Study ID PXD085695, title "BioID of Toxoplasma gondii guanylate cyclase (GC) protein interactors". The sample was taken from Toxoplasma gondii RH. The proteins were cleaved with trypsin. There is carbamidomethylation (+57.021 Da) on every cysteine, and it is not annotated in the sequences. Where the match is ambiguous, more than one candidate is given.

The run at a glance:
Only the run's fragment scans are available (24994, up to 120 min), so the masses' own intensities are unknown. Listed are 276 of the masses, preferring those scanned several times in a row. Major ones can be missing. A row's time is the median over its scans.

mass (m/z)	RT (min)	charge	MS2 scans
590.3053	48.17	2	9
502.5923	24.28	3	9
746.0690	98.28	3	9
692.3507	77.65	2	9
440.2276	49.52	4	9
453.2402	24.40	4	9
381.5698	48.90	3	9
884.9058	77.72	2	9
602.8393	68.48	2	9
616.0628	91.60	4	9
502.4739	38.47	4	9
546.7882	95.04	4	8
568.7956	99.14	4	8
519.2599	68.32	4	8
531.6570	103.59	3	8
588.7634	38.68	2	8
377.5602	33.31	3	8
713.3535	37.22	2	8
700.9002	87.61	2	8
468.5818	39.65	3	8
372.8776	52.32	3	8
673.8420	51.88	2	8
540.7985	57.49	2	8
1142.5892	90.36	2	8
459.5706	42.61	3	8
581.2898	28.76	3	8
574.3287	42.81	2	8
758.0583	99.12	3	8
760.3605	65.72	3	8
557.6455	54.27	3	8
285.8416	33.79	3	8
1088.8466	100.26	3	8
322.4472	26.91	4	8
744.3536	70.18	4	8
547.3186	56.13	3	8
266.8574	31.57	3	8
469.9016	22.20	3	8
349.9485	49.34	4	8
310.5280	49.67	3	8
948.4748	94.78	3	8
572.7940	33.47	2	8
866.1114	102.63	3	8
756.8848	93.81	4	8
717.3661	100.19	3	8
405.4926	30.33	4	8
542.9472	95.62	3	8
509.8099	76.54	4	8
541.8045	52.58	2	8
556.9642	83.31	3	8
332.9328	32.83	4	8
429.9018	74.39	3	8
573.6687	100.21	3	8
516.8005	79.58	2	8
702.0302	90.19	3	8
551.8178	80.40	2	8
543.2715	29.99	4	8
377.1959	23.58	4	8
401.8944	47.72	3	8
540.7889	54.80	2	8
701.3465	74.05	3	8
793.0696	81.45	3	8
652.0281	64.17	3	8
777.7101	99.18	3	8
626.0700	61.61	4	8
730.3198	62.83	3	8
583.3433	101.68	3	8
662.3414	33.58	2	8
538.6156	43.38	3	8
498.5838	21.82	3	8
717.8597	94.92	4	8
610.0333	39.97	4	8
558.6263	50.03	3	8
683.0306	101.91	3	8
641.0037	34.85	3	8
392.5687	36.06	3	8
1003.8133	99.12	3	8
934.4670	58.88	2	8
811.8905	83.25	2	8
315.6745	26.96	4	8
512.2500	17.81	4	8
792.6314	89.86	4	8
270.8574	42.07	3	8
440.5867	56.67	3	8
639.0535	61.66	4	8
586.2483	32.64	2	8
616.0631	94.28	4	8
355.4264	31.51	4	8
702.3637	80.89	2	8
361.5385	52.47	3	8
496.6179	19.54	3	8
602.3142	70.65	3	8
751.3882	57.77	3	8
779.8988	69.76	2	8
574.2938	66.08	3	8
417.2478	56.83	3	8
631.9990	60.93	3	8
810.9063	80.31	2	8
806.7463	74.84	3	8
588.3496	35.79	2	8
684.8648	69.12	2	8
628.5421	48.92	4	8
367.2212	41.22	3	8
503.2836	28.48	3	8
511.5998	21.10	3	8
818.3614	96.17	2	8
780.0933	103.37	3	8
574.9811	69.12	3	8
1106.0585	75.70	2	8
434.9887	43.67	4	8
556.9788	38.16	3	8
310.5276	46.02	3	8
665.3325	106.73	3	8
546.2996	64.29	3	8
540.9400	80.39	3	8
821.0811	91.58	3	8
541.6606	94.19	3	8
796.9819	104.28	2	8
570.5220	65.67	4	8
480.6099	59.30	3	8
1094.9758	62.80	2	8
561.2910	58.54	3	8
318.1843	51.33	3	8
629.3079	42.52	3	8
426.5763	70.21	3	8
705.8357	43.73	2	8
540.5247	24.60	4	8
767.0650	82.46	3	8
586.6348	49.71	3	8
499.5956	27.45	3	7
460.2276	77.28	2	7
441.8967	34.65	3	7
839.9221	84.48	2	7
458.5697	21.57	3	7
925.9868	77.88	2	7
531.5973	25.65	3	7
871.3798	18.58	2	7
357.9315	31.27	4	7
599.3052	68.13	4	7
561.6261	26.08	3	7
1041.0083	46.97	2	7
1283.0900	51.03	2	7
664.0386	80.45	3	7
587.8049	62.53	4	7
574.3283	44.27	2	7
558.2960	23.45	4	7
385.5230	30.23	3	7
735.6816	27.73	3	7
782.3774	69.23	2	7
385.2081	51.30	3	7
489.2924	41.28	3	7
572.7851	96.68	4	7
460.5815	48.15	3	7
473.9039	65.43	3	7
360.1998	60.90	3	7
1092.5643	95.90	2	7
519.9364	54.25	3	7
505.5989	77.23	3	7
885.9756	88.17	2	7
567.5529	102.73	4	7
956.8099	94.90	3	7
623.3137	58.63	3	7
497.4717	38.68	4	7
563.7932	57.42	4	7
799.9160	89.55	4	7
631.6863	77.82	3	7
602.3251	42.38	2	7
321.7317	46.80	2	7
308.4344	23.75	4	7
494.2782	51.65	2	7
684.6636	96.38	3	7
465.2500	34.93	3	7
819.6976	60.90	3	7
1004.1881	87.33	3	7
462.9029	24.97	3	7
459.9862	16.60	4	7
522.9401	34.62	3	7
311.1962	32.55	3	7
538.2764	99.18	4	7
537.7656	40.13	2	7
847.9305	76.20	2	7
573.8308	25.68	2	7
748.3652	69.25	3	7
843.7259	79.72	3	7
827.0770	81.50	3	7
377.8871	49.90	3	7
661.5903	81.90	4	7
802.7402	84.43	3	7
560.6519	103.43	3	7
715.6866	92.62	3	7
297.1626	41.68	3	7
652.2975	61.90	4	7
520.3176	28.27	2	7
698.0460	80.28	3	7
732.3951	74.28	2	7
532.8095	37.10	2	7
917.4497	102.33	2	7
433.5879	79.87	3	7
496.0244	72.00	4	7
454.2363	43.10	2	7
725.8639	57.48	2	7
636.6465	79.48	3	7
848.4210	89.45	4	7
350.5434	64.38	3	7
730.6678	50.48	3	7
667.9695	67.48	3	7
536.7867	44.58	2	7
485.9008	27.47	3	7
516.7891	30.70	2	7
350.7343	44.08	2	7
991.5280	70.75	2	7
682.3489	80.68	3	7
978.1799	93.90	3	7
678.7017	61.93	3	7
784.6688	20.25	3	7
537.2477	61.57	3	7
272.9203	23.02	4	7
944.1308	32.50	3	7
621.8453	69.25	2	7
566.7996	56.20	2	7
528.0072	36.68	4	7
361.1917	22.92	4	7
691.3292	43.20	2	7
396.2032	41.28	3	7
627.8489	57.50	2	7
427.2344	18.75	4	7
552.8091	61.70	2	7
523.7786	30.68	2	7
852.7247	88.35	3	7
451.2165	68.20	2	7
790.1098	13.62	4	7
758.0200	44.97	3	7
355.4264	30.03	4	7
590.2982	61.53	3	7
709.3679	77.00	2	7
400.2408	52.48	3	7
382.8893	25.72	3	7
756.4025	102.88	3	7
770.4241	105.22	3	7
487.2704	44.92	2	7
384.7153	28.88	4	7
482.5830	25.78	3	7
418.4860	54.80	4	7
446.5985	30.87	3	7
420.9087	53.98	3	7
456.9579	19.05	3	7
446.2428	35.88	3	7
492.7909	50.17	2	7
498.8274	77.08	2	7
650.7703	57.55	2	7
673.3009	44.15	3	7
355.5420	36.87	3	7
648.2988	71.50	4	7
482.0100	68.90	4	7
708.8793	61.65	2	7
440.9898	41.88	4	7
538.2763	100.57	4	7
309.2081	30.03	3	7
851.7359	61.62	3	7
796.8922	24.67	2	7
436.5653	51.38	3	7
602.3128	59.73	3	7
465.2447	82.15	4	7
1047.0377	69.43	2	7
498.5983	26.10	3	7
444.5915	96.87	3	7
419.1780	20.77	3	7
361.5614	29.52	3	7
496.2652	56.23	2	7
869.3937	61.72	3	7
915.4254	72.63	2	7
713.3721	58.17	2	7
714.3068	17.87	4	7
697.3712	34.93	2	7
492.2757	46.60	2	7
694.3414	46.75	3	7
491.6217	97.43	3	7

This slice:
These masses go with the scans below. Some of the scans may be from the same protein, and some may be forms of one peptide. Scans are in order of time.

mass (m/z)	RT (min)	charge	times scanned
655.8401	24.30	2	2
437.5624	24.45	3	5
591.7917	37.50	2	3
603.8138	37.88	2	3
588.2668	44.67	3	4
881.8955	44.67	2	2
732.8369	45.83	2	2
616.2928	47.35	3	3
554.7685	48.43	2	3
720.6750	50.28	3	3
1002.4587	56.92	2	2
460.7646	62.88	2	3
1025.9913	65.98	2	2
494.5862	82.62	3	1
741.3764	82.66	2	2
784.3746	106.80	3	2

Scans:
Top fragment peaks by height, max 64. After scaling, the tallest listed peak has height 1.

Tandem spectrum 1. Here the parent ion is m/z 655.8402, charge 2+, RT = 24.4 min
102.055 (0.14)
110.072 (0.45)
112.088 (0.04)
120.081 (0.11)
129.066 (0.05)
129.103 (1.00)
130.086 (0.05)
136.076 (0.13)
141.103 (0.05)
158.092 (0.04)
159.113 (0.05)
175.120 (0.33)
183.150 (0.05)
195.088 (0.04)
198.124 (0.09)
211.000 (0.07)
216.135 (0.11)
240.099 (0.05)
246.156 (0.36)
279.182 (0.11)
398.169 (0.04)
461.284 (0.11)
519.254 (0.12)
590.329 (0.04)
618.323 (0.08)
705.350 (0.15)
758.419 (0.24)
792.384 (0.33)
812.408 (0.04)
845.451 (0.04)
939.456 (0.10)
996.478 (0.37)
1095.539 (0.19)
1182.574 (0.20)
Best candidate: KSVGFSSVGSEAR (confident)
Protein: Acetyl-coA carboxylase (BN1205_071180, V4YZX5)
Fragment ions: immonium E at 102.055, immonium R-NH3 at 112.088, immonium F at 120.081, y1-NH3 at 158.092, y1 at 175.120, b2-H2O at 198.124, b2 at 216.135, y2 at 246.156, y5 at 519.254, y6 at 618.323, y7 at 705.350, y8 at 792.384, y9 at 939.456, y10 at 996.478, y11 at 1095.539, y12 at 1182.574

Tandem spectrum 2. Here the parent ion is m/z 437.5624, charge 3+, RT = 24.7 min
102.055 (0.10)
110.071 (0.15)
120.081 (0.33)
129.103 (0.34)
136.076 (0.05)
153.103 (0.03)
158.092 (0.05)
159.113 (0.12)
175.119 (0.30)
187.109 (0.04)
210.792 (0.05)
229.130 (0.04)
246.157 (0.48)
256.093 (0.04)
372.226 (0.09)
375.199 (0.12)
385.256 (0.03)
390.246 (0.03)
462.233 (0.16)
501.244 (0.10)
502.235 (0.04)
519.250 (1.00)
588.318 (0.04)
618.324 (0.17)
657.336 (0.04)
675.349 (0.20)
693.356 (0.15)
Same neutral mass as scan 1, in a different charge state and at about the same time. Recurring here: scan 1's y1, y2, y5 and y6.
Best candidate: KSVGFSSVGSEAR (confident)
Protein: Acetyl-coA carboxylase (BN1205_071180, V4YZX5)
Fragment ions: immonium E at 102.055, immonium F at 120.081, y1-NH3 at 158.092, int(SV-CO) at 159.113, y1 at 175.119, int(SV) at 187.109, y2-NH3 at 229.130, y2 at 246.157, b4 at 372.226, y3 at 375.199, y4 at 462.233, y5-H2O at 501.244, y5-NH3 at 502.235, y5 at 519.250, b6-H2O at 588.318, y6 at 618.324, b7-H2O at 675.349, b7 at 693.356

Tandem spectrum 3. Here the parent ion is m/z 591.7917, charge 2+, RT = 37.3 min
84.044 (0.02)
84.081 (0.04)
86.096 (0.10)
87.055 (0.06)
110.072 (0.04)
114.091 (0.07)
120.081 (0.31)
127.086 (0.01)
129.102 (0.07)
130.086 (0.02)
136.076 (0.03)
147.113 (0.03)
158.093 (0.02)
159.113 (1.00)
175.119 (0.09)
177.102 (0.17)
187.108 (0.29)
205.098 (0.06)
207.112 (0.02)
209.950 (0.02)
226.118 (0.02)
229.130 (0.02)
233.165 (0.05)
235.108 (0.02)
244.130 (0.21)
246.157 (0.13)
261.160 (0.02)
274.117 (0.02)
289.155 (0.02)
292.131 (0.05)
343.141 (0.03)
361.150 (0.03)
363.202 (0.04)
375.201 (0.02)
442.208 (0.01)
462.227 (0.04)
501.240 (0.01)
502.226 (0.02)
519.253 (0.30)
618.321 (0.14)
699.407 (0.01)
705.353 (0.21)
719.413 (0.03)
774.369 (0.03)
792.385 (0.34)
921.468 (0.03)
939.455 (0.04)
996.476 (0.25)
Relative to scan 2, this peptide measures about 128.10 Da lighter. Shared peaks include that scan's y1, y2, y3, y4, y5 and y6. Moved by the same mass: that scan's b4 to 244.130 (b3 here).
Best candidate: SVGFSSVGSEAR (confident)
Protein: Acetyl-coA carboxylase (BN1205_071180, V4YZX5)
Fragment ions: immonium E-H2O at 84.044, immonium F at 120.081, y1-NH3 at 158.093, a2 at 159.113, y1 at 175.119, int(GF-CO) at 177.102, b2 at 187.108, int(GF) at 205.098, int(FS-CO) at 207.112, b3-H2O at 226.118, y2-NH3 at 229.130, int(FS) at 235.108, b3 at 244.130, y2 at 246.157, int(GFS-H2O) at 274.117, int(GFS) at 292.131, y3 at 375.201, y4 at 462.227, y5-H2O at 501.240, y5-NH3 at 502.226, y5 at 519.253, y6 at 618.321, y7 at 705.353, y8-H2O at 774.369, y8 at 792.385, y9 at 939.455, y10 at 996.476

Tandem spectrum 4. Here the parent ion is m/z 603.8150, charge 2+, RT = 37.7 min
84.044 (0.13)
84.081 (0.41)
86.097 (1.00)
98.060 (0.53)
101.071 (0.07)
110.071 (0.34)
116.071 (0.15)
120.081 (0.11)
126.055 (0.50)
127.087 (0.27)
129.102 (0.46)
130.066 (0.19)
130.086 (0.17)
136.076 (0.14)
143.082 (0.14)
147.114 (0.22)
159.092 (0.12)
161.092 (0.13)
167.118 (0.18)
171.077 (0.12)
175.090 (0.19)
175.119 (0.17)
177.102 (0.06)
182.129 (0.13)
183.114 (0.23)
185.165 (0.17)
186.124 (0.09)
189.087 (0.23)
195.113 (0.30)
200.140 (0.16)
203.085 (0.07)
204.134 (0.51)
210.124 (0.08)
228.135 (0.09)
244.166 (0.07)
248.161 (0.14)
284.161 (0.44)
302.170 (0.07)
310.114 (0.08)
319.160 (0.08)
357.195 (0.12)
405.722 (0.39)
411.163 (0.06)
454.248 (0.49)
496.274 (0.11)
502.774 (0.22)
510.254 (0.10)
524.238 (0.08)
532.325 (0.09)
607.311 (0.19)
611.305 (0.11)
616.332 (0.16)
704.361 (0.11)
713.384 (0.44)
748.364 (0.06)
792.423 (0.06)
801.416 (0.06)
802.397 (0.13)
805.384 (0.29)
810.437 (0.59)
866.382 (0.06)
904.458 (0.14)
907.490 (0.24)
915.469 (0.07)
Best candidate: AMPPPPPTVDGK (confident)
Protein: Acetyl-coA carboxylase (BN1205_071180, V4YZX5)
Fragment ions: immonium K-NH3 at 84.081, y1-H2O at 129.102, y1-NH3 at 130.086, y1 at 147.114, a2 at 175.090, y2-H2O at 186.124, b2 at 203.085, y2 at 204.134, y3 at 319.160, y7 2+ at 357.195, y8 2+ at 405.722, y9 2+ at 454.248, y10 2+ at 502.774, int(PPTVD) at 510.254, int(PPPTVD) at 607.311, y6 at 616.332, y7 at 713.384, y8-H2O at 792.423, y8 at 810.437, y9 at 907.490

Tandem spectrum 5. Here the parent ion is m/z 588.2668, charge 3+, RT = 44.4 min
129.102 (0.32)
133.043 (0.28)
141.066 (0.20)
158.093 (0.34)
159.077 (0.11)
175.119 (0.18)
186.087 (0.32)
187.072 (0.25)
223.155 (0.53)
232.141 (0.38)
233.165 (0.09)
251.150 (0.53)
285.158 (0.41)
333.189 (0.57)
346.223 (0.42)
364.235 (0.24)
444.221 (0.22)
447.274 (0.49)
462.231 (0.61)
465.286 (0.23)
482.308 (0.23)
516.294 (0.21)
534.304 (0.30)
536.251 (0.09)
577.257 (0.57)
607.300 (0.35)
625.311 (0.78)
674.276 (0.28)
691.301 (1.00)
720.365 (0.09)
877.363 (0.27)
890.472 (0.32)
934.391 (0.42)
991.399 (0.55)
Best candidate: HILTCFGGGENDETGR (confident)
Protein: Acetyl-coA carboxylase (BN1205_071180, V4YZX5)
Fragment ions: immonium C(cam) at 133.043, int(TG-H2O) at 141.066, y1-NH3 at 158.093, int(TG) at 159.077, y1 at 175.119, int(GE) at 187.072, a2 at 223.155, y2 at 232.141, b2 at 251.150, y3 at 333.189, b3-H2O at 346.223, b3 at 364.235, y4-H2O at 444.221, b4-H2O at 447.274, y4 at 462.231, b4 at 465.286, y5 at 577.257, b5-H2O at 607.300, b5 at 625.311, y6-NH3 at 674.276, y6 at 691.301, y8 at 877.363, y9 at 934.391, y10 at 991.399

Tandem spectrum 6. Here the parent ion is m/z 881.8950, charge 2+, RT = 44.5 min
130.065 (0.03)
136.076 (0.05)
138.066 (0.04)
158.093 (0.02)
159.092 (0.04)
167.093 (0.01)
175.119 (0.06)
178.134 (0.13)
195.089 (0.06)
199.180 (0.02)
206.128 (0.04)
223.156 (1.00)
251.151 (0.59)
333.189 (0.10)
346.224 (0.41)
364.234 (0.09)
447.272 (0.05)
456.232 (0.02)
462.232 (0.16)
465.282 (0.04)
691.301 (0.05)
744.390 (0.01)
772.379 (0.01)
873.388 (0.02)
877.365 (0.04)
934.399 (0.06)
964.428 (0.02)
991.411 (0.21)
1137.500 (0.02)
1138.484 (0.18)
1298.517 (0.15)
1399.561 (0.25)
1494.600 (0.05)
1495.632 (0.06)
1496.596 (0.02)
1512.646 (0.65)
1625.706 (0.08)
Same neutral mass as scan 5, in a different charge state and at about the same time. Recurring here: that scan's b4, y1, y3, y4, y6, y8, y9 and y10.
Best candidate: HILTCFGGGENDETGR (confident)
Protein: Acetyl-coA carboxylase (BN1205_071180, V4YZX5)
Fragment ions: y1-NH3 at 158.093, y1 at 175.119, a2 at 223.156, b2 at 251.151, y3 at 333.189, b3-H2O at 346.224, b3 at 364.234, b4-H2O at 447.272, y4 at 462.232, b4 at 465.282, y6 at 691.301, a6 at 744.390, b6 at 772.379, parent-NH3 2+ at 873.388, y8 at 877.365, y9 at 934.399, y10 at 991.411, y11 at 1138.484, y12 at 1298.517, y13 at 1399.561, y14-NH3 at 1495.632, y14 at 1512.646, y15 at 1625.706

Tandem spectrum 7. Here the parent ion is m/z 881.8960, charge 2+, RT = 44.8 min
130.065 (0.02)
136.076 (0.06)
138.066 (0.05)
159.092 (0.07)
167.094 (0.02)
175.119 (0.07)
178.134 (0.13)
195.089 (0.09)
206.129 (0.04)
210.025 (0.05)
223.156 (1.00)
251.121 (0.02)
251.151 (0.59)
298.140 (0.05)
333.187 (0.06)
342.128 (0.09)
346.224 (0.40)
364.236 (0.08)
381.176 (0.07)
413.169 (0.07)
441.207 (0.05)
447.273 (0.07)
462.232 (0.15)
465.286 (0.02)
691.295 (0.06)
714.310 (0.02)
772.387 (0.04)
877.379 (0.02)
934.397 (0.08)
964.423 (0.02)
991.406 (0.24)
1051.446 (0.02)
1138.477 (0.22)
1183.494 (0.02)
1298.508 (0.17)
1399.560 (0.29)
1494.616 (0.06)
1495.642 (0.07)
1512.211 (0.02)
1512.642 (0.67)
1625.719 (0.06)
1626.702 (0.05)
Same neutral mass as scan 5, in a different charge state and at about the same time. Recurring here: scan 5's b4, y1, y3, y4, y6, y8, y9 and y10.
Best candidate: HILTCFGGGENDETGR (confident)
Protein: Acetyl-coA carboxylase (BN1205_071180, V4YZX5)
Fragment ions: y1 at 175.119, a2 at 223.156, b2 at 251.151, y3 at 333.187, b3-H2O at 346.224, b3 at 364.236, b4-H2O at 447.273, y4 at 462.232, b4 at 465.286, y6 at 691.295, b6 at 772.387, y8 at 877.379, y9 at 934.397, y10 at 991.406, y11 at 1138.477, y12 at 1298.508, y13 at 1399.560, y14-H2O at 1494.616, y14 at 1512.642, y15 at 1625.719

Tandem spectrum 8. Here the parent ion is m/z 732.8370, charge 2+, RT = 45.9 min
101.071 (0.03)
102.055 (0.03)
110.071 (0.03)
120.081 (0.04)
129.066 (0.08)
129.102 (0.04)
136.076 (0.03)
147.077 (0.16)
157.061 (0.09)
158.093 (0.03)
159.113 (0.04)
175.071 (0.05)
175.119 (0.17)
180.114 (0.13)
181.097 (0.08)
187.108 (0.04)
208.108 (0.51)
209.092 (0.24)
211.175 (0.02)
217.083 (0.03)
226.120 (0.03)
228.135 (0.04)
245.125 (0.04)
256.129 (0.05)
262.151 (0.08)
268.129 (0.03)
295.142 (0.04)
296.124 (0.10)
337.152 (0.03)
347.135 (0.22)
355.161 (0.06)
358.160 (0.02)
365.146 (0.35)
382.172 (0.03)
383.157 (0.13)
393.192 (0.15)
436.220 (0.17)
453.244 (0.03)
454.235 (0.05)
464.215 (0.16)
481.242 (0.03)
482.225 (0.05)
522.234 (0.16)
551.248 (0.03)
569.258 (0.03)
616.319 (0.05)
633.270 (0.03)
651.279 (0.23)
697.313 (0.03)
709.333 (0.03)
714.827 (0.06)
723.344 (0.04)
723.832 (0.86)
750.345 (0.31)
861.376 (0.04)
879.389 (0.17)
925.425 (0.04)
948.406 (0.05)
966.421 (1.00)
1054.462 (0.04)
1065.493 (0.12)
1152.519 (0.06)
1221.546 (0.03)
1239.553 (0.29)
Best candidate: QPSSVSEVEEMSR (confident)
Protein: Acetyl-coA carboxylase (BN1205_071180, V4YZX5)
Fragment ions: a1 at 101.071, immonium E at 102.055, int(SS-CO) at 147.077, int(SS-H2O) at 157.061, y1-NH3 at 158.093, int(SV-CO) at 159.113, int(SS) at 175.071, y1 at 175.119, int(SV) at 187.108, b2-H2O at 208.108, b2-NH3 at 209.092, int(SE) at 217.083, b2 at 226.120, y2-NH3 at 245.125, y2 at 262.151, b3-H2O at 295.142, b3-NH3 at 296.124, int(EVE) at 358.160, b4-H2O at 382.172, b4-NH3 at 383.157, y3 at 393.192, b5-H2O at 481.242, b5-NH3 at 482.225, y4 at 522.234, b6-NH3 at 569.258, y5-H2O at 633.270, y5 at 651.279, b7-H2O at 697.313, parent-H2O 2+ at 723.832, y6 at 750.345, y7-H2O at 861.376, y7 at 879.389, b9-H2O at 925.425, y8-H2O at 948.406, y8 at 966.421, b10-H2O at 1054.462, y9 at 1065.493, y10 at 1152.519, y11-H2O at 1221.546, y11 at 1239.553

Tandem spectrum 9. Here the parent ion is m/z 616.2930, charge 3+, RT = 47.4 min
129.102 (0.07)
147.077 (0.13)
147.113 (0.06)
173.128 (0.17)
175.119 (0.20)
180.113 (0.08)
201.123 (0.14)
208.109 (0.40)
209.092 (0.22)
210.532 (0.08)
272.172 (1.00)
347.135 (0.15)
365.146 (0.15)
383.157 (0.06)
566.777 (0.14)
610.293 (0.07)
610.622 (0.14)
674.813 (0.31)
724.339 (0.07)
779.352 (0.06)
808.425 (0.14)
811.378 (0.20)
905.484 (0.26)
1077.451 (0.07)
Best candidate: QPSSVSEVEEMSREPR (probable)
Protein: Acetyl-coA carboxylase (BN1205_071180, V4YZX5)
Fragment ions: y1 at 175.119, b2-H2O at 208.109, b2-NH3 at 209.092, y2 at 272.172, b4-NH3 at 383.157, y9 2+ at 566.777, parent-H2O 3+ at 610.293, parent-NH3 3+ at 610.622, y11 2+ at 674.813, y12 2+ at 724.339, b14-H2O 2+ at 779.352, y14 2+ at 811.378

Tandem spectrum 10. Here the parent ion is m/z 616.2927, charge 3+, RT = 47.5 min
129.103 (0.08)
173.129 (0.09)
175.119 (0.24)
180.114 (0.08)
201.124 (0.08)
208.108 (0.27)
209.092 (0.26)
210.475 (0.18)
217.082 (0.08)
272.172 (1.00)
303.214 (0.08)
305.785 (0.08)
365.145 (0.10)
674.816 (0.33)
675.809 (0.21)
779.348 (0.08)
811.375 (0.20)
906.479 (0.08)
Same precursor as scan 9 and at about the same time. Shared peaks include that scan's y1, y2, y11 2+ and y14 2+.
Best candidate: QPSSVSEVEEMSREPR (probable)
Protein: Acetyl-coA carboxylase (BN1205_071180, V4YZX5)
Fragment ions: y1 at 175.119, b2-H2O at 208.108, b2-NH3 at 209.092, int(SE) at 217.082, y2 at 272.172, y11 2+ at 674.816, b14-H2O 2+ at 779.348, y14 2+ at 811.375

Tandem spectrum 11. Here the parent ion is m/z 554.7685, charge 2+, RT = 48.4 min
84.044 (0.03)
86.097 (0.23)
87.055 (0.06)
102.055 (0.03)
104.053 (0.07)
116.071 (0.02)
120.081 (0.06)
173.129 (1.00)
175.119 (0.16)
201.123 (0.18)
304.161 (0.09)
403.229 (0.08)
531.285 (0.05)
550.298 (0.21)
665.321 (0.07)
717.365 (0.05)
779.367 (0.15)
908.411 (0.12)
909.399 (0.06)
Best candidate: SLENDFVER (confident)
Protein: Acetyl-coA carboxylase (BN1205_071180, V4YZX5)
Fragment ions: immonium E-H2O at 84.044, immonium L/I at 86.097, immonium N at 87.055, immonium E at 102.055, immonium F at 120.081, a2 at 173.129, y1 at 175.119, b2 at 201.123, y2 at 304.161, y3 at 403.229, y4 at 550.298, y5 at 665.321, y6 at 779.367, y7 at 908.411

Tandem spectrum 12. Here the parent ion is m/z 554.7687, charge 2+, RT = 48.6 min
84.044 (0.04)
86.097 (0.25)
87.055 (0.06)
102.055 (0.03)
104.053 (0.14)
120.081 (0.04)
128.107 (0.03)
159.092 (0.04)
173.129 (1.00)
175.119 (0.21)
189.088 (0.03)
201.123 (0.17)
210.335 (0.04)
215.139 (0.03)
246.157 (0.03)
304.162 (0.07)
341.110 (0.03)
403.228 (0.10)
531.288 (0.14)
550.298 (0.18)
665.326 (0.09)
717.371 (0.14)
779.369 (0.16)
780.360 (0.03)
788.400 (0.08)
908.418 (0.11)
The same precursor as scan 11 and at about the same time. The peaks in common include scan 11's b2, y1, y2, y3, y4, y5, y6 and y7.
Best candidate: SLENDFVER (confident)
Protein: Acetyl-coA carboxylase (BN1205_071180, V4YZX5)
Fragment ions: immonium E-H2O at 84.044, immonium L/I at 86.097, immonium N at 87.055, immonium E at 102.055, immonium F at 120.081, a2 at 173.129, y1 at 175.119, b2 at 201.123, y2 at 304.162, y3 at 403.228, y4 at 550.298, y5 at 665.326, y6 at 779.369, y7 at 908.418

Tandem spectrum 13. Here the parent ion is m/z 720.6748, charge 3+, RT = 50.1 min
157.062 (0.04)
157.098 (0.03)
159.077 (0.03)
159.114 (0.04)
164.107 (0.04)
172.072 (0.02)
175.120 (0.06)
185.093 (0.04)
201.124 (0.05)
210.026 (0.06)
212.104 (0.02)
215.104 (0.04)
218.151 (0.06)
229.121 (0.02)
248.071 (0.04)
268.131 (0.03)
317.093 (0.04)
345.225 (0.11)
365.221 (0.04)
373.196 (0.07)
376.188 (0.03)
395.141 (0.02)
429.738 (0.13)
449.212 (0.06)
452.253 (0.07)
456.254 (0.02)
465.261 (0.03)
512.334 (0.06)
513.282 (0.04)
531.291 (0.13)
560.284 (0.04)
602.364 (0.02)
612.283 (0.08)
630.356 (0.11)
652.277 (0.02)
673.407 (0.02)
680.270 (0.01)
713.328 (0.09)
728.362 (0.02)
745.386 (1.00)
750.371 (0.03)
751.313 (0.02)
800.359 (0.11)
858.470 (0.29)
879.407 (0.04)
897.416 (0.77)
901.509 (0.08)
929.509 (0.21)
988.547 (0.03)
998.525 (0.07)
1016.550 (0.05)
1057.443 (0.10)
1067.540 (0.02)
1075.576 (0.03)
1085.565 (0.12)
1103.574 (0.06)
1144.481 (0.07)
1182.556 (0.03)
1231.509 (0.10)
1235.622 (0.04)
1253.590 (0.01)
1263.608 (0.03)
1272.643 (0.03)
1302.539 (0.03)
Best candidate: RVSSTVDLASSCPSTCSFAK (confident)
Protein: Acetyl-coA carboxylase (BN1205_071180, V4YZX5)
Fragment ions: int(PS-CO) at 157.098, int(AS) at 159.077, int(PS) at 185.093, y2-NH3 at 201.124, int(VD) at 215.104, y2 at 218.151, int(DL) at 229.121, int(SC) at 248.071, y3 at 365.221, b7 2+ at 373.196, int(CSF) at 395.141, b8 2+ at 429.738, y8 2+ at 449.212, y4 at 452.253, b9-H2O 2+ at 456.254, b9 2+ at 465.261, b5-H2O at 513.282, b5 at 531.291, a6 at 602.364, y5 at 612.283, b6 at 630.356, int(PSTCSF) at 680.270, y6 at 713.328, b7-NH3 at 728.362, b7 at 745.386, y7 at 800.359, b8 at 858.470, y8-H2O at 879.407, y8 at 897.416, a9 at 901.509, b9 at 929.509, a10 at 988.547, b10-H2O at 998.525, b10 at 1016.550, y9 at 1057.443, a11 at 1075.576, b11-H2O at 1085.565, b11 at 1103.574, y10 at 1144.481, y11 at 1231.509, b12 at 1263.608, y12 at 1302.539

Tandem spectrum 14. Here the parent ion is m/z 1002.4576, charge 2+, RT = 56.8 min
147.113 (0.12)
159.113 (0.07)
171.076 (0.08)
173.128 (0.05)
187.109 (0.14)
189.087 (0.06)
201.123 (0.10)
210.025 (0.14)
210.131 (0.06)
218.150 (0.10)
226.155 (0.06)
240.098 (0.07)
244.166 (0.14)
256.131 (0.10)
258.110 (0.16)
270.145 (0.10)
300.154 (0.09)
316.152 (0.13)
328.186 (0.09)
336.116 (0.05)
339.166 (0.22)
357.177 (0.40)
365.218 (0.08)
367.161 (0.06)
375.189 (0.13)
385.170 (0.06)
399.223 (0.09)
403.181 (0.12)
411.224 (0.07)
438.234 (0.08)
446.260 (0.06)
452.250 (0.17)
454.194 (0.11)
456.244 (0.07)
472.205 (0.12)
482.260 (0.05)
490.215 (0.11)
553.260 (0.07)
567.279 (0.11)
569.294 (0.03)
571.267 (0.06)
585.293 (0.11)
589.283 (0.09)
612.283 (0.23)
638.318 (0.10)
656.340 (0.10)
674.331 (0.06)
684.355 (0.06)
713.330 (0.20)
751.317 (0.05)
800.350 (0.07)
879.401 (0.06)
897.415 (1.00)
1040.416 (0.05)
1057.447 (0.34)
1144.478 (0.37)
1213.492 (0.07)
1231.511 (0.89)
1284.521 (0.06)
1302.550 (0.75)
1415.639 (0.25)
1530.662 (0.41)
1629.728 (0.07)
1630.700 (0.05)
Against scan 13, this peptide measures about 156.10 Da lighter. The peaks in common include scan 13's y4, y5, y6, y8, y9, y10, y11 and y12. Shifted by that mass: that scan's b5 to 375.189 (b4 here), b7 to 589.283 (b6 here).
Best candidate: VSSTVDLASSCPSTCSFAK (confident)
Protein: Acetyl-coA carboxylase (BN1205_071180, V4YZX5)
Fragment ions: y1 at 147.113, a2 at 159.113, int(ST-H2O) at 171.076, b2 at 187.109, int(ST) at 189.087, y2-NH3 at 201.123, y2 at 218.150, b3-H2O at 256.131, int(DLA) at 300.154, int(TVD) at 316.152, int(VDL) at 328.186, b4-H2O at 357.177, y3 at 365.218, b4 at 375.189, int(VDLA) at 399.223, int(STVD) at 403.181, y4 at 452.250, b5-H2O at 456.244, b6 at 589.283, y5 at 612.283, b7-H2O at 684.355, y6 at 713.330, y8-H2O at 879.401, y8 at 897.415, y9-NH3 at 1040.416, y9 at 1057.447, y10 at 1144.478, y11-H2O at 1213.492, y11 at 1231.511, y12 at 1302.550, y13 at 1415.639, y14 at 1530.662, y15 at 1629.728

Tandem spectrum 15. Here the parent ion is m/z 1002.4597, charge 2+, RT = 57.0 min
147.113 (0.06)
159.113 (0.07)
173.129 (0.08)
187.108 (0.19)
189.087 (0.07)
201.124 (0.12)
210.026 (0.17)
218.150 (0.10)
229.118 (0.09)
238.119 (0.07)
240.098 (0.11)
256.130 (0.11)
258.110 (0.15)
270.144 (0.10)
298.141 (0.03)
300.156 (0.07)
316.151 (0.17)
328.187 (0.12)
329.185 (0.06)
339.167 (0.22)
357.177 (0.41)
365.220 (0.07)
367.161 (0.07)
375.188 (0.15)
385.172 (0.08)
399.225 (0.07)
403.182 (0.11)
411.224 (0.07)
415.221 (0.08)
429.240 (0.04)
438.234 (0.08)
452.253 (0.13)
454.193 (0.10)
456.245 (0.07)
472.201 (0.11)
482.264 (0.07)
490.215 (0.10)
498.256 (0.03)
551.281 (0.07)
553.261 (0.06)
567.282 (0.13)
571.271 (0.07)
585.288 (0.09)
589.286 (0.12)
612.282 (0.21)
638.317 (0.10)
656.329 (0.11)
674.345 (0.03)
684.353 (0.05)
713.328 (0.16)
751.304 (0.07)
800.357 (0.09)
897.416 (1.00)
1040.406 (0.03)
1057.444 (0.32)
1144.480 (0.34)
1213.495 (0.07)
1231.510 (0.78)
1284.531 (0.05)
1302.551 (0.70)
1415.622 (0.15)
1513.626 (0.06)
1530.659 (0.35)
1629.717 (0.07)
The same precursor as scan 14 and at about the same time. Shared peaks include that scan's y8, y9, y10, y11, y12, y13, y14 and y15.
Best candidate: VSSTVDLASSCPSTCSFAK (confident)
Protein: Acetyl-coA carboxylase (BN1205_071180, V4YZX5)
Fragment ions: y1 at 147.113, a2 at 159.113, b2 at 187.108, int(ST) at 189.087, y2-NH3 at 201.124, y2 at 218.150, int(DL) at 229.118, b3-H2O at 256.130, int(TVD-H2O) at 298.141, int(DLA) at 300.156, int(TVD) at 316.151, int(VDL) at 328.187, b4-H2O at 357.177, y3 at 365.220, b4 at 375.188, int(VDLA) at 399.225, int(STVD) at 403.182, y4 at 452.253, b5-H2O at 456.245, b6-H2O at 571.271, b6 at 589.286, y5 at 612.282, b7-H2O at 684.353, y6 at 713.328, y7 at 800.357, y8 at 897.416, y9 at 1057.444, y10 at 1144.480, y11-H2O at 1213.495, y11 at 1231.510, y12-H2O at 1284.531, y12 at 1302.551, y13 at 1415.622, y14-NH3 at 1513.626, y14 at 1530.659, y15 at 1629.717

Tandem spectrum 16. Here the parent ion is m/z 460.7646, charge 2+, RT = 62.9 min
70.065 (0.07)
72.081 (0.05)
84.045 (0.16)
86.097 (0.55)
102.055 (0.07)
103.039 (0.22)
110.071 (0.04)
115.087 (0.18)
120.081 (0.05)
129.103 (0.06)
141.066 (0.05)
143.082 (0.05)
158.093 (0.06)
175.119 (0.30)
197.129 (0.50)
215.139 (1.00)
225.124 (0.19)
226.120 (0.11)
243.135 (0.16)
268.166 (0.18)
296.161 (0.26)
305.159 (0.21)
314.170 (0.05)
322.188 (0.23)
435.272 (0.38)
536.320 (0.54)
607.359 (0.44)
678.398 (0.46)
Best candidate: ELAATLFR (confident)
Protein: Acetyl-coA carboxylase (BN1205_071180, V4YZX5)
Fragment ions: immonium E-H2O at 84.045, immonium L/I at 86.097, a1 at 102.055, int(AA-CO) at 115.087, immonium F at 120.081, int(AA) at 143.082, y1-NH3 at 158.093, y1 at 175.119, a2 at 215.139, b2-H2O at 225.124, b2 at 243.135, b3-H2O at 296.161, y2-NH3 at 305.159, b3 at 314.170, y2 at 322.188, y3 at 435.272, y4 at 536.320, y5 at 607.359, y6 at 678.398

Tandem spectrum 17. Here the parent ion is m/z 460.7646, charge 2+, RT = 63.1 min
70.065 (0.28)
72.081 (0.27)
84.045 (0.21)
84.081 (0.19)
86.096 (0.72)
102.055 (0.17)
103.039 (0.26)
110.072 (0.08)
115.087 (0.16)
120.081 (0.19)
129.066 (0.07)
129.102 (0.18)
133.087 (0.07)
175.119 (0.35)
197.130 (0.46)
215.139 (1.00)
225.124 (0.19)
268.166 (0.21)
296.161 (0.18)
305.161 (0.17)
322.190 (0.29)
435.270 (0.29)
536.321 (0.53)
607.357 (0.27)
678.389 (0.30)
The same precursor as scan 16 and at about the same time. The peaks in common include that scan's y1, y2, y3, y4, y5 and y6.
Best candidate: ELAATLFR (confident)
Protein: Acetyl-coA carboxylase (BN1205_071180, V4YZX5)
Fragment ions: immonium E-H2O at 84.045, immonium L/I at 86.096, a1 at 102.055, immonium F at 120.081, y1 at 175.119, a2 at 215.139, b2-H2O at 225.124, b3-H2O at 296.161, y2-NH3 at 305.161, y2 at 322.190, y3 at 435.270, y4 at 536.321, y5 at 607.357, y6 at 678.389

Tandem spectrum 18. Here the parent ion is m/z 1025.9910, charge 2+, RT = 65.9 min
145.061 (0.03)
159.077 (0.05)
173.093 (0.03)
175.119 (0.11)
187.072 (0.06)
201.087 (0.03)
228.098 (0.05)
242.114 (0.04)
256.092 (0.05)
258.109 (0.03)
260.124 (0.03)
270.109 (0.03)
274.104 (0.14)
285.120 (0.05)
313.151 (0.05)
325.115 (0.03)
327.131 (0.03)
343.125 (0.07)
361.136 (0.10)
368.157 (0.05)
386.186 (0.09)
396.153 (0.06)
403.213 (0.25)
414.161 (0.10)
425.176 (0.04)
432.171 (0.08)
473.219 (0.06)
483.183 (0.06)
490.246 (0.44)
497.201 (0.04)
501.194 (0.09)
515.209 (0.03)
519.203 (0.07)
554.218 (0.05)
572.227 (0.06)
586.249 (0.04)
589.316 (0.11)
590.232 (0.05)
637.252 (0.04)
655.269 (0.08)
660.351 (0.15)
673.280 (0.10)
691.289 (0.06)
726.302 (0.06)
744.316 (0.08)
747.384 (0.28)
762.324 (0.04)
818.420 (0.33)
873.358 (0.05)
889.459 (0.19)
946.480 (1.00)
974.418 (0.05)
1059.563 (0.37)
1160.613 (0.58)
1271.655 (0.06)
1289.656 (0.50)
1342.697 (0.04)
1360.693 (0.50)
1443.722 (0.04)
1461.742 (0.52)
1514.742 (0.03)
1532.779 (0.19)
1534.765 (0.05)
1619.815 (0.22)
Best candidate: ASSGESATAETLGAASAVSPMR (confident)
Protein: Acetyl-coA carboxylase (BN1205_071180, V4YZX5)
Fragment ions: int(SG) at 145.061, b2 at 159.077, int(AT) at 173.093, y1 at 175.119, int(GE) at 187.072, int(AE) at 201.087, b3-H2O at 228.098, int(SAT-H2O) at 242.114, int(SGE-H2O) at 256.092, int(SAT) at 260.124, int(SGE) at 274.104, b4-H2O at 285.120, int(SSGE) at 361.136, y3-NH3 at 386.186, y3 at 403.213, b5-H2O at 414.161, b5 at 432.171, y4-NH3 at 473.219, y4 at 490.246, b6-H2O at 501.194, b6 at 519.203, b7-H2O at 572.227, y5 at 589.316, y6 at 660.351, b8-H2O at 673.280, b8 at 691.289, b9-H2O at 744.316, y7 at 747.384, b9 at 762.324, y8 at 818.420, b10-H2O at 873.358, y9 at 889.459, y10 at 946.480, y11 at 1059.563, y12 at 1160.613, y13-H2O at 1271.655, y13 at 1289.656, y14 at 1360.693, y15-H2O at 1443.722, y15 at 1461.742, y16 at 1532.779, y17 at 1619.815

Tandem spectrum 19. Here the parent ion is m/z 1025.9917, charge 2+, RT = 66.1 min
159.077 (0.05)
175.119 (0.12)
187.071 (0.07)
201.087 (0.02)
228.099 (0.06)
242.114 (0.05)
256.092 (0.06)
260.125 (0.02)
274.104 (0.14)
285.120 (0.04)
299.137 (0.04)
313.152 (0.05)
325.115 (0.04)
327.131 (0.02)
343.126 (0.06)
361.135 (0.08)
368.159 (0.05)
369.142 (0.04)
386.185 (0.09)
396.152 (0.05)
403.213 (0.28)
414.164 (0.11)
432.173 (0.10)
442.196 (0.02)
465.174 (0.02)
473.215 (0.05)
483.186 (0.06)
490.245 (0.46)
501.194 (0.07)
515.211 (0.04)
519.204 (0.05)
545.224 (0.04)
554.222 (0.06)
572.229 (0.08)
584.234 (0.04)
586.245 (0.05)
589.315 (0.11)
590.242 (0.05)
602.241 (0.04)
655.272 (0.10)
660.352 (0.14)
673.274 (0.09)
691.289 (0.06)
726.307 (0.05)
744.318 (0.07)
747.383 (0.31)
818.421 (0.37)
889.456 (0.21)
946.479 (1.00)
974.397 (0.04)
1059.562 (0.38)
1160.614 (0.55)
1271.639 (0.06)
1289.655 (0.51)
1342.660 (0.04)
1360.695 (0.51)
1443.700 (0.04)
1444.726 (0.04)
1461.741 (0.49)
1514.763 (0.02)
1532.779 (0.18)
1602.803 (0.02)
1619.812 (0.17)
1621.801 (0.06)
Same precursor as scan 18 and at about the same time. The peaks in common include that scan's y10, y11, y12, y13, y14, y15, y16 and y17.
Best candidate: ASSGESATAETLGAASAVSPMR (confident)
Protein: Acetyl-coA carboxylase (BN1205_071180, V4YZX5)
Fragment ions: b2 at 159.077, y1 at 175.119, int(GE) at 187.071, int(AE) at 201.087, b3-H2O at 228.099, int(SAT-H2O) at 242.114, int(SGE-H2O) at 256.092, int(SAT) at 260.125, int(SGE) at 274.104, b4-H2O at 285.120, int(SSGE) at 361.135, y3-NH3 at 386.185, y3 at 403.213, b5-H2O at 414.164, b5 at 432.173, y4-NH3 at 473.215, y4 at 490.245, b6-H2O at 501.194, b6 at 519.204, b7-H2O at 572.229, y5 at 589.315, b7 at 590.242, y6 at 660.352, b8-H2O at 673.274, b8 at 691.289, b9-H2O at 744.318, y7 at 747.383, y8 at 818.421, y9 at 889.456, y10 at 946.479, y11 at 1059.562, y12 at 1160.614, y13-H2O at 1271.639, y13 at 1289.655, y14 at 1360.695, y15-NH3 at 1444.726, y15 at 1461.741, y16-H2O at 1514.763, y16 at 1532.779, y17 at 1619.812

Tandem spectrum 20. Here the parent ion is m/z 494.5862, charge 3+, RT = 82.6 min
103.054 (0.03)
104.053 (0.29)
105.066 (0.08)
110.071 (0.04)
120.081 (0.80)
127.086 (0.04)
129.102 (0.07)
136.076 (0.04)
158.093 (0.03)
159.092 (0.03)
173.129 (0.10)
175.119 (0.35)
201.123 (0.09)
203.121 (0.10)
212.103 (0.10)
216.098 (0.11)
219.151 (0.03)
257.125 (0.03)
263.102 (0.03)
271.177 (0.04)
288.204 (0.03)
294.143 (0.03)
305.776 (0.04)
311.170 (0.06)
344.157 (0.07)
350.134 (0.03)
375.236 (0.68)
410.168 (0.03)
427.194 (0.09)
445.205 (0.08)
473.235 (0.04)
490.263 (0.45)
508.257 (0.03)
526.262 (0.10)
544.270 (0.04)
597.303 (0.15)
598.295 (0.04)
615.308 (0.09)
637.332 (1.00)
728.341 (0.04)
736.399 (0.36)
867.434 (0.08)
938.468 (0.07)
Best candidate: SQQTVAMVFDSIR (confident)
Protein: Acetyl-coA carboxylase (BN1205_071180, V4YZX5)
Fragment ions: immonium M at 104.053, immonium F at 120.081, y1-NH3 at 158.093, int(TV-CO) at 173.129, y1 at 175.119, int(TV) at 201.123, b2 at 216.098, int(QQ) at 257.125, int(FD) at 263.102, y2-NH3 at 271.177, y2 at 288.204, b3 at 344.157, int(FDS) at 350.134, y3 at 375.236, b4-H2O at 427.194, b4 at 445.205, y4-NH3 at 473.235, y4 at 490.263, b5-H2O at 526.262, b5 at 544.270, b6-H2O at 597.303, b6 at 615.308, y5 at 637.332, b7-H2O at 728.341, y6 at 736.399, y7 at 867.434, y8 at 938.468

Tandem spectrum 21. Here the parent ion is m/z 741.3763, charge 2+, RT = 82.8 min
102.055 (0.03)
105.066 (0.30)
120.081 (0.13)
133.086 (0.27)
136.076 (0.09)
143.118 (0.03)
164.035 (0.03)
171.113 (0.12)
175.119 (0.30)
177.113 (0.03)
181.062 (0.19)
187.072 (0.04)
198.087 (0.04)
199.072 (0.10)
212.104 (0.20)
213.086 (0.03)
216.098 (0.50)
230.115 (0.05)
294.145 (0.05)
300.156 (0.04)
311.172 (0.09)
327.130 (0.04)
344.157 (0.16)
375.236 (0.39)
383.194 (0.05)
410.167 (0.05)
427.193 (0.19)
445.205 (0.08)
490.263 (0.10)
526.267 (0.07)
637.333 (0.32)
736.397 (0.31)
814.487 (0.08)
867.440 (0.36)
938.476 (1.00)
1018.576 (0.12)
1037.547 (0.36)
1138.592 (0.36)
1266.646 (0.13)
The same neutral mass as scan 20, in a different charge state and at about the same time. Recurring here: that scan's b4, y1, y3, y4, y5, y6, y7 and y8.
Best candidate: SQQTVAMVFDSIR (confident)
Protein: Acetyl-coA carboxylase (BN1205_071180, V4YZX5)
Fragment ions: immonium F at 120.081, int(VA-CO) at 143.118, int(VA) at 171.113, y1 at 175.119, b2-H2O at 198.087, b2-NH3 at 199.072, int(QT-H2O) at 212.104, b2 at 216.098, int(QT) at 230.115, b3-NH3 at 327.130, b3 at 344.157, y3 at 375.236, b4-H2O at 427.193, b4 at 445.205, y4 at 490.263, b5-H2O at 526.267, y5 at 637.333, y6 at 736.397, y7 at 867.440, y8 at 938.476, y9 at 1037.547, y10 at 1138.592, y11 at 1266.646

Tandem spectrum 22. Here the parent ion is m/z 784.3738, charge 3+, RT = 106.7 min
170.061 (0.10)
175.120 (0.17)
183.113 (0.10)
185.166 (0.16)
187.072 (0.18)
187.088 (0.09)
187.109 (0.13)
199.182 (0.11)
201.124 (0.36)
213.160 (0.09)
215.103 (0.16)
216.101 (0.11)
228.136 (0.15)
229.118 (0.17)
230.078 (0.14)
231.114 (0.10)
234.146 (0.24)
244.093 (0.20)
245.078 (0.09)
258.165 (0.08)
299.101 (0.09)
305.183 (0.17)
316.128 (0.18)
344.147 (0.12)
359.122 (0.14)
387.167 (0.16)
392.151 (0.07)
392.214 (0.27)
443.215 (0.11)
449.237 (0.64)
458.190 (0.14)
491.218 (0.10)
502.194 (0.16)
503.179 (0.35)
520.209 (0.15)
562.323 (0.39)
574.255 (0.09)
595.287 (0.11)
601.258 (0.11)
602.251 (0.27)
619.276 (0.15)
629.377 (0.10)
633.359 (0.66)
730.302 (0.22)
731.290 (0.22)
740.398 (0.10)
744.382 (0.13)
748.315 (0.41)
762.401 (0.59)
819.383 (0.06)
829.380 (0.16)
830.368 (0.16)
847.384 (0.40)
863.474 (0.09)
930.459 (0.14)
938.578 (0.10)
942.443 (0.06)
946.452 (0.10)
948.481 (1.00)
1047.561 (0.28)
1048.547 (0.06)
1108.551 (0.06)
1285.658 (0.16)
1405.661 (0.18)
Best candidate: QFEDVEVVDGGEVWEALGSASK (confident)
Protein: Acetyl-coA carboxylase (BN1205_071180, V4YZX5)
Fragment ions: int(GE) at 187.072, int(DV-CO) at 187.109, int(VE-CO) at 201.124, int(DV) at 215.103, int(GSA) at 216.101, int(VE) at 229.118, int(DGG) at 230.078, y2 at 234.146, int(GGE) at 244.093, int(ED) at 245.078, y3 at 305.183, int(WE) at 316.128, int(EDV) at 344.147, int(DGGE) at 359.122, b3-H2O at 387.167, y4 at 392.214, int(DVEV) at 443.215, y5 at 449.237, int(FEDV) at 491.218, b4-H2O at 502.194, b4-NH3 at 503.179, b4 at 520.209, y6 at 562.323, b5-H2O at 601.258, b5-NH3 at 602.251, b5 at 619.276, y7 at 633.359, b6-H2O at 730.302, b6-NH3 at 731.290, y8-H2O at 744.382, b6 at 748.315, y8 at 762.401, b7-H2O at 829.380, b7-NH3 at 830.368, b7 at 847.384, b8 at 946.452, y9 at 948.481, y10 at 1047.561, y14 at 1405.661

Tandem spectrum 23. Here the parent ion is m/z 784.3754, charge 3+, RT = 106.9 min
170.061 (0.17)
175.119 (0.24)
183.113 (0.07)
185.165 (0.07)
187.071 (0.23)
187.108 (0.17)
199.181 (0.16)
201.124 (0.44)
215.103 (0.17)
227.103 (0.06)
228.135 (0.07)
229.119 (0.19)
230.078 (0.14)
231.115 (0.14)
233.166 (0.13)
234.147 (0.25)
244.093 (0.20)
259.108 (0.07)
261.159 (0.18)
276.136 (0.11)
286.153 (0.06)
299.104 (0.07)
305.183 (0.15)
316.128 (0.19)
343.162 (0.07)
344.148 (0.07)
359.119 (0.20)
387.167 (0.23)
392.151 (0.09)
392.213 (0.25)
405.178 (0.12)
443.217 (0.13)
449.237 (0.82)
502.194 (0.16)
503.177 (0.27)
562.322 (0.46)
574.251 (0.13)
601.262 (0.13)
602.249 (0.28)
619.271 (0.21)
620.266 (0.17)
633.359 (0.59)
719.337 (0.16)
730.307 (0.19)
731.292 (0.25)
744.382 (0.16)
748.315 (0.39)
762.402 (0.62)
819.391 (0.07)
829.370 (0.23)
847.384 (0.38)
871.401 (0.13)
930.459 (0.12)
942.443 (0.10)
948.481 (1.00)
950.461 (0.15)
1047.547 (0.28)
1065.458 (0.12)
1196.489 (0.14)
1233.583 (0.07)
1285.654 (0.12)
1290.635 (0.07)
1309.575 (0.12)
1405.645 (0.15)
The same precursor as scan 22 and at about the same time. Shared peaks include scan 22's y3, y4, y5, y6, y7, y8, y9 and y10.
Best candidate: QFEDVEVVDGGEVWEALGSASK (confident)
Protein: Acetyl-coA carboxylase (BN1205_071180, V4YZX5)
Fragment ions: int(GE) at 187.071, int(DV-CO) at 187.108, int(VE-CO) at 201.124, int(DV) at 215.103, int(VE) at 229.119, int(DGG) at 230.078, y2 at 234.147, int(GGE) at 244.093, b2-NH3 at 259.108, b2 at 276.136, int(VW) at 286.153, y3 at 305.183, int(WE) at 316.128, int(GGEV) at 343.162, int(EDV) at 344.148, int(DGGE) at 359.119, b3-H2O at 387.167, y4 at 392.213, b3 at 405.178, int(DVEV) at 443.217, y5 at 449.237, b4-H2O at 502.194, b4-NH3 at 503.177, y6 at 562.322, b5-H2O at 601.262, b5-NH3 at 602.249, b5 at 619.271, y7 at 633.359, b6-H2O at 730.307, b6-NH3 at 731.292, y8-H2O at 744.382, b6 at 748.315, y8 at 762.402, a7 at 819.391, b7-H2O at 829.370, b7 at 847.384, y9-H2O at 930.459, y9 at 948.481, y10 at 1047.547, y13 at 1290.635

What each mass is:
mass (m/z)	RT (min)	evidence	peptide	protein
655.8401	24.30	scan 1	KSVGFSSVGSEAR	Acetyl-coA carboxylase (V4YZX5)
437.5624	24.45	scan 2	KSVGFSSVGSEAR	Acetyl-coA carboxylase (V4YZX5)
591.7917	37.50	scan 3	SVGFSSVGSEAR	Acetyl-coA carboxylase (V4YZX5)
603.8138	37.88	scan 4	AMPPPPPTVDGK	Acetyl-coA carboxylase (V4YZX5)
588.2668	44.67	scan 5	HILTCFGGGENDETGR	Acetyl-coA carboxylase (V4YZX5)
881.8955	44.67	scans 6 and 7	HILTCFGGGENDETGR	Acetyl-coA carboxylase (V4YZX5)
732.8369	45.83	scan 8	QPSSVSEVEEMSR	Acetyl-coA carboxylase (V4YZX5)
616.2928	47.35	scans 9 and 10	QPSSVSEVEEMSREPR	Acetyl-coA carboxylase (V4YZX5)
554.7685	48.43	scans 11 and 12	SLENDFVER	Acetyl-coA carboxylase (V4YZX5)
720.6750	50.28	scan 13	RVSSTVDLASSCPSTCSFAK	Acetyl-coA carboxylase (V4YZX5)
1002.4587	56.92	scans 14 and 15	VSSTVDLASSCPSTCSFAK	Acetyl-coA carboxylase (V4YZX5)
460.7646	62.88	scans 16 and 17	ELAATLFR	Acetyl-coA carboxylase (V4YZX5)
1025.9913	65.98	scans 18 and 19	ASSGESATAETLGAASAVSPMR	Acetyl-coA carboxylase (V4YZX5)
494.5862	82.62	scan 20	SQQTVAMVFDSIR	Acetyl-coA carboxylase (V4YZX5)
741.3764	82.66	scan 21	SQQTVAMVFDSIR	Acetyl-coA carboxylase (V4YZX5)
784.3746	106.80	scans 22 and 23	QFEDVEVVDGGEVWEALGSASK	Acetyl-coA carboxylase (V4YZX5)

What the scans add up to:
- Scans 1, 2, 3, 4, 5, 6, 7, 8, 9, 10, 11, 12, 13, 14, 15, 16, 17, 18, 19, 20, 21, 22 and 23: 13 peptides of Acetyl-coA carboxylase (BN1205_071180, V4YZX5). These scans cover residues 1746-1802, 1849-1870, 1875-1896, 1901-1916, 1920-1941 and 1951-1962 of its 3400 residues.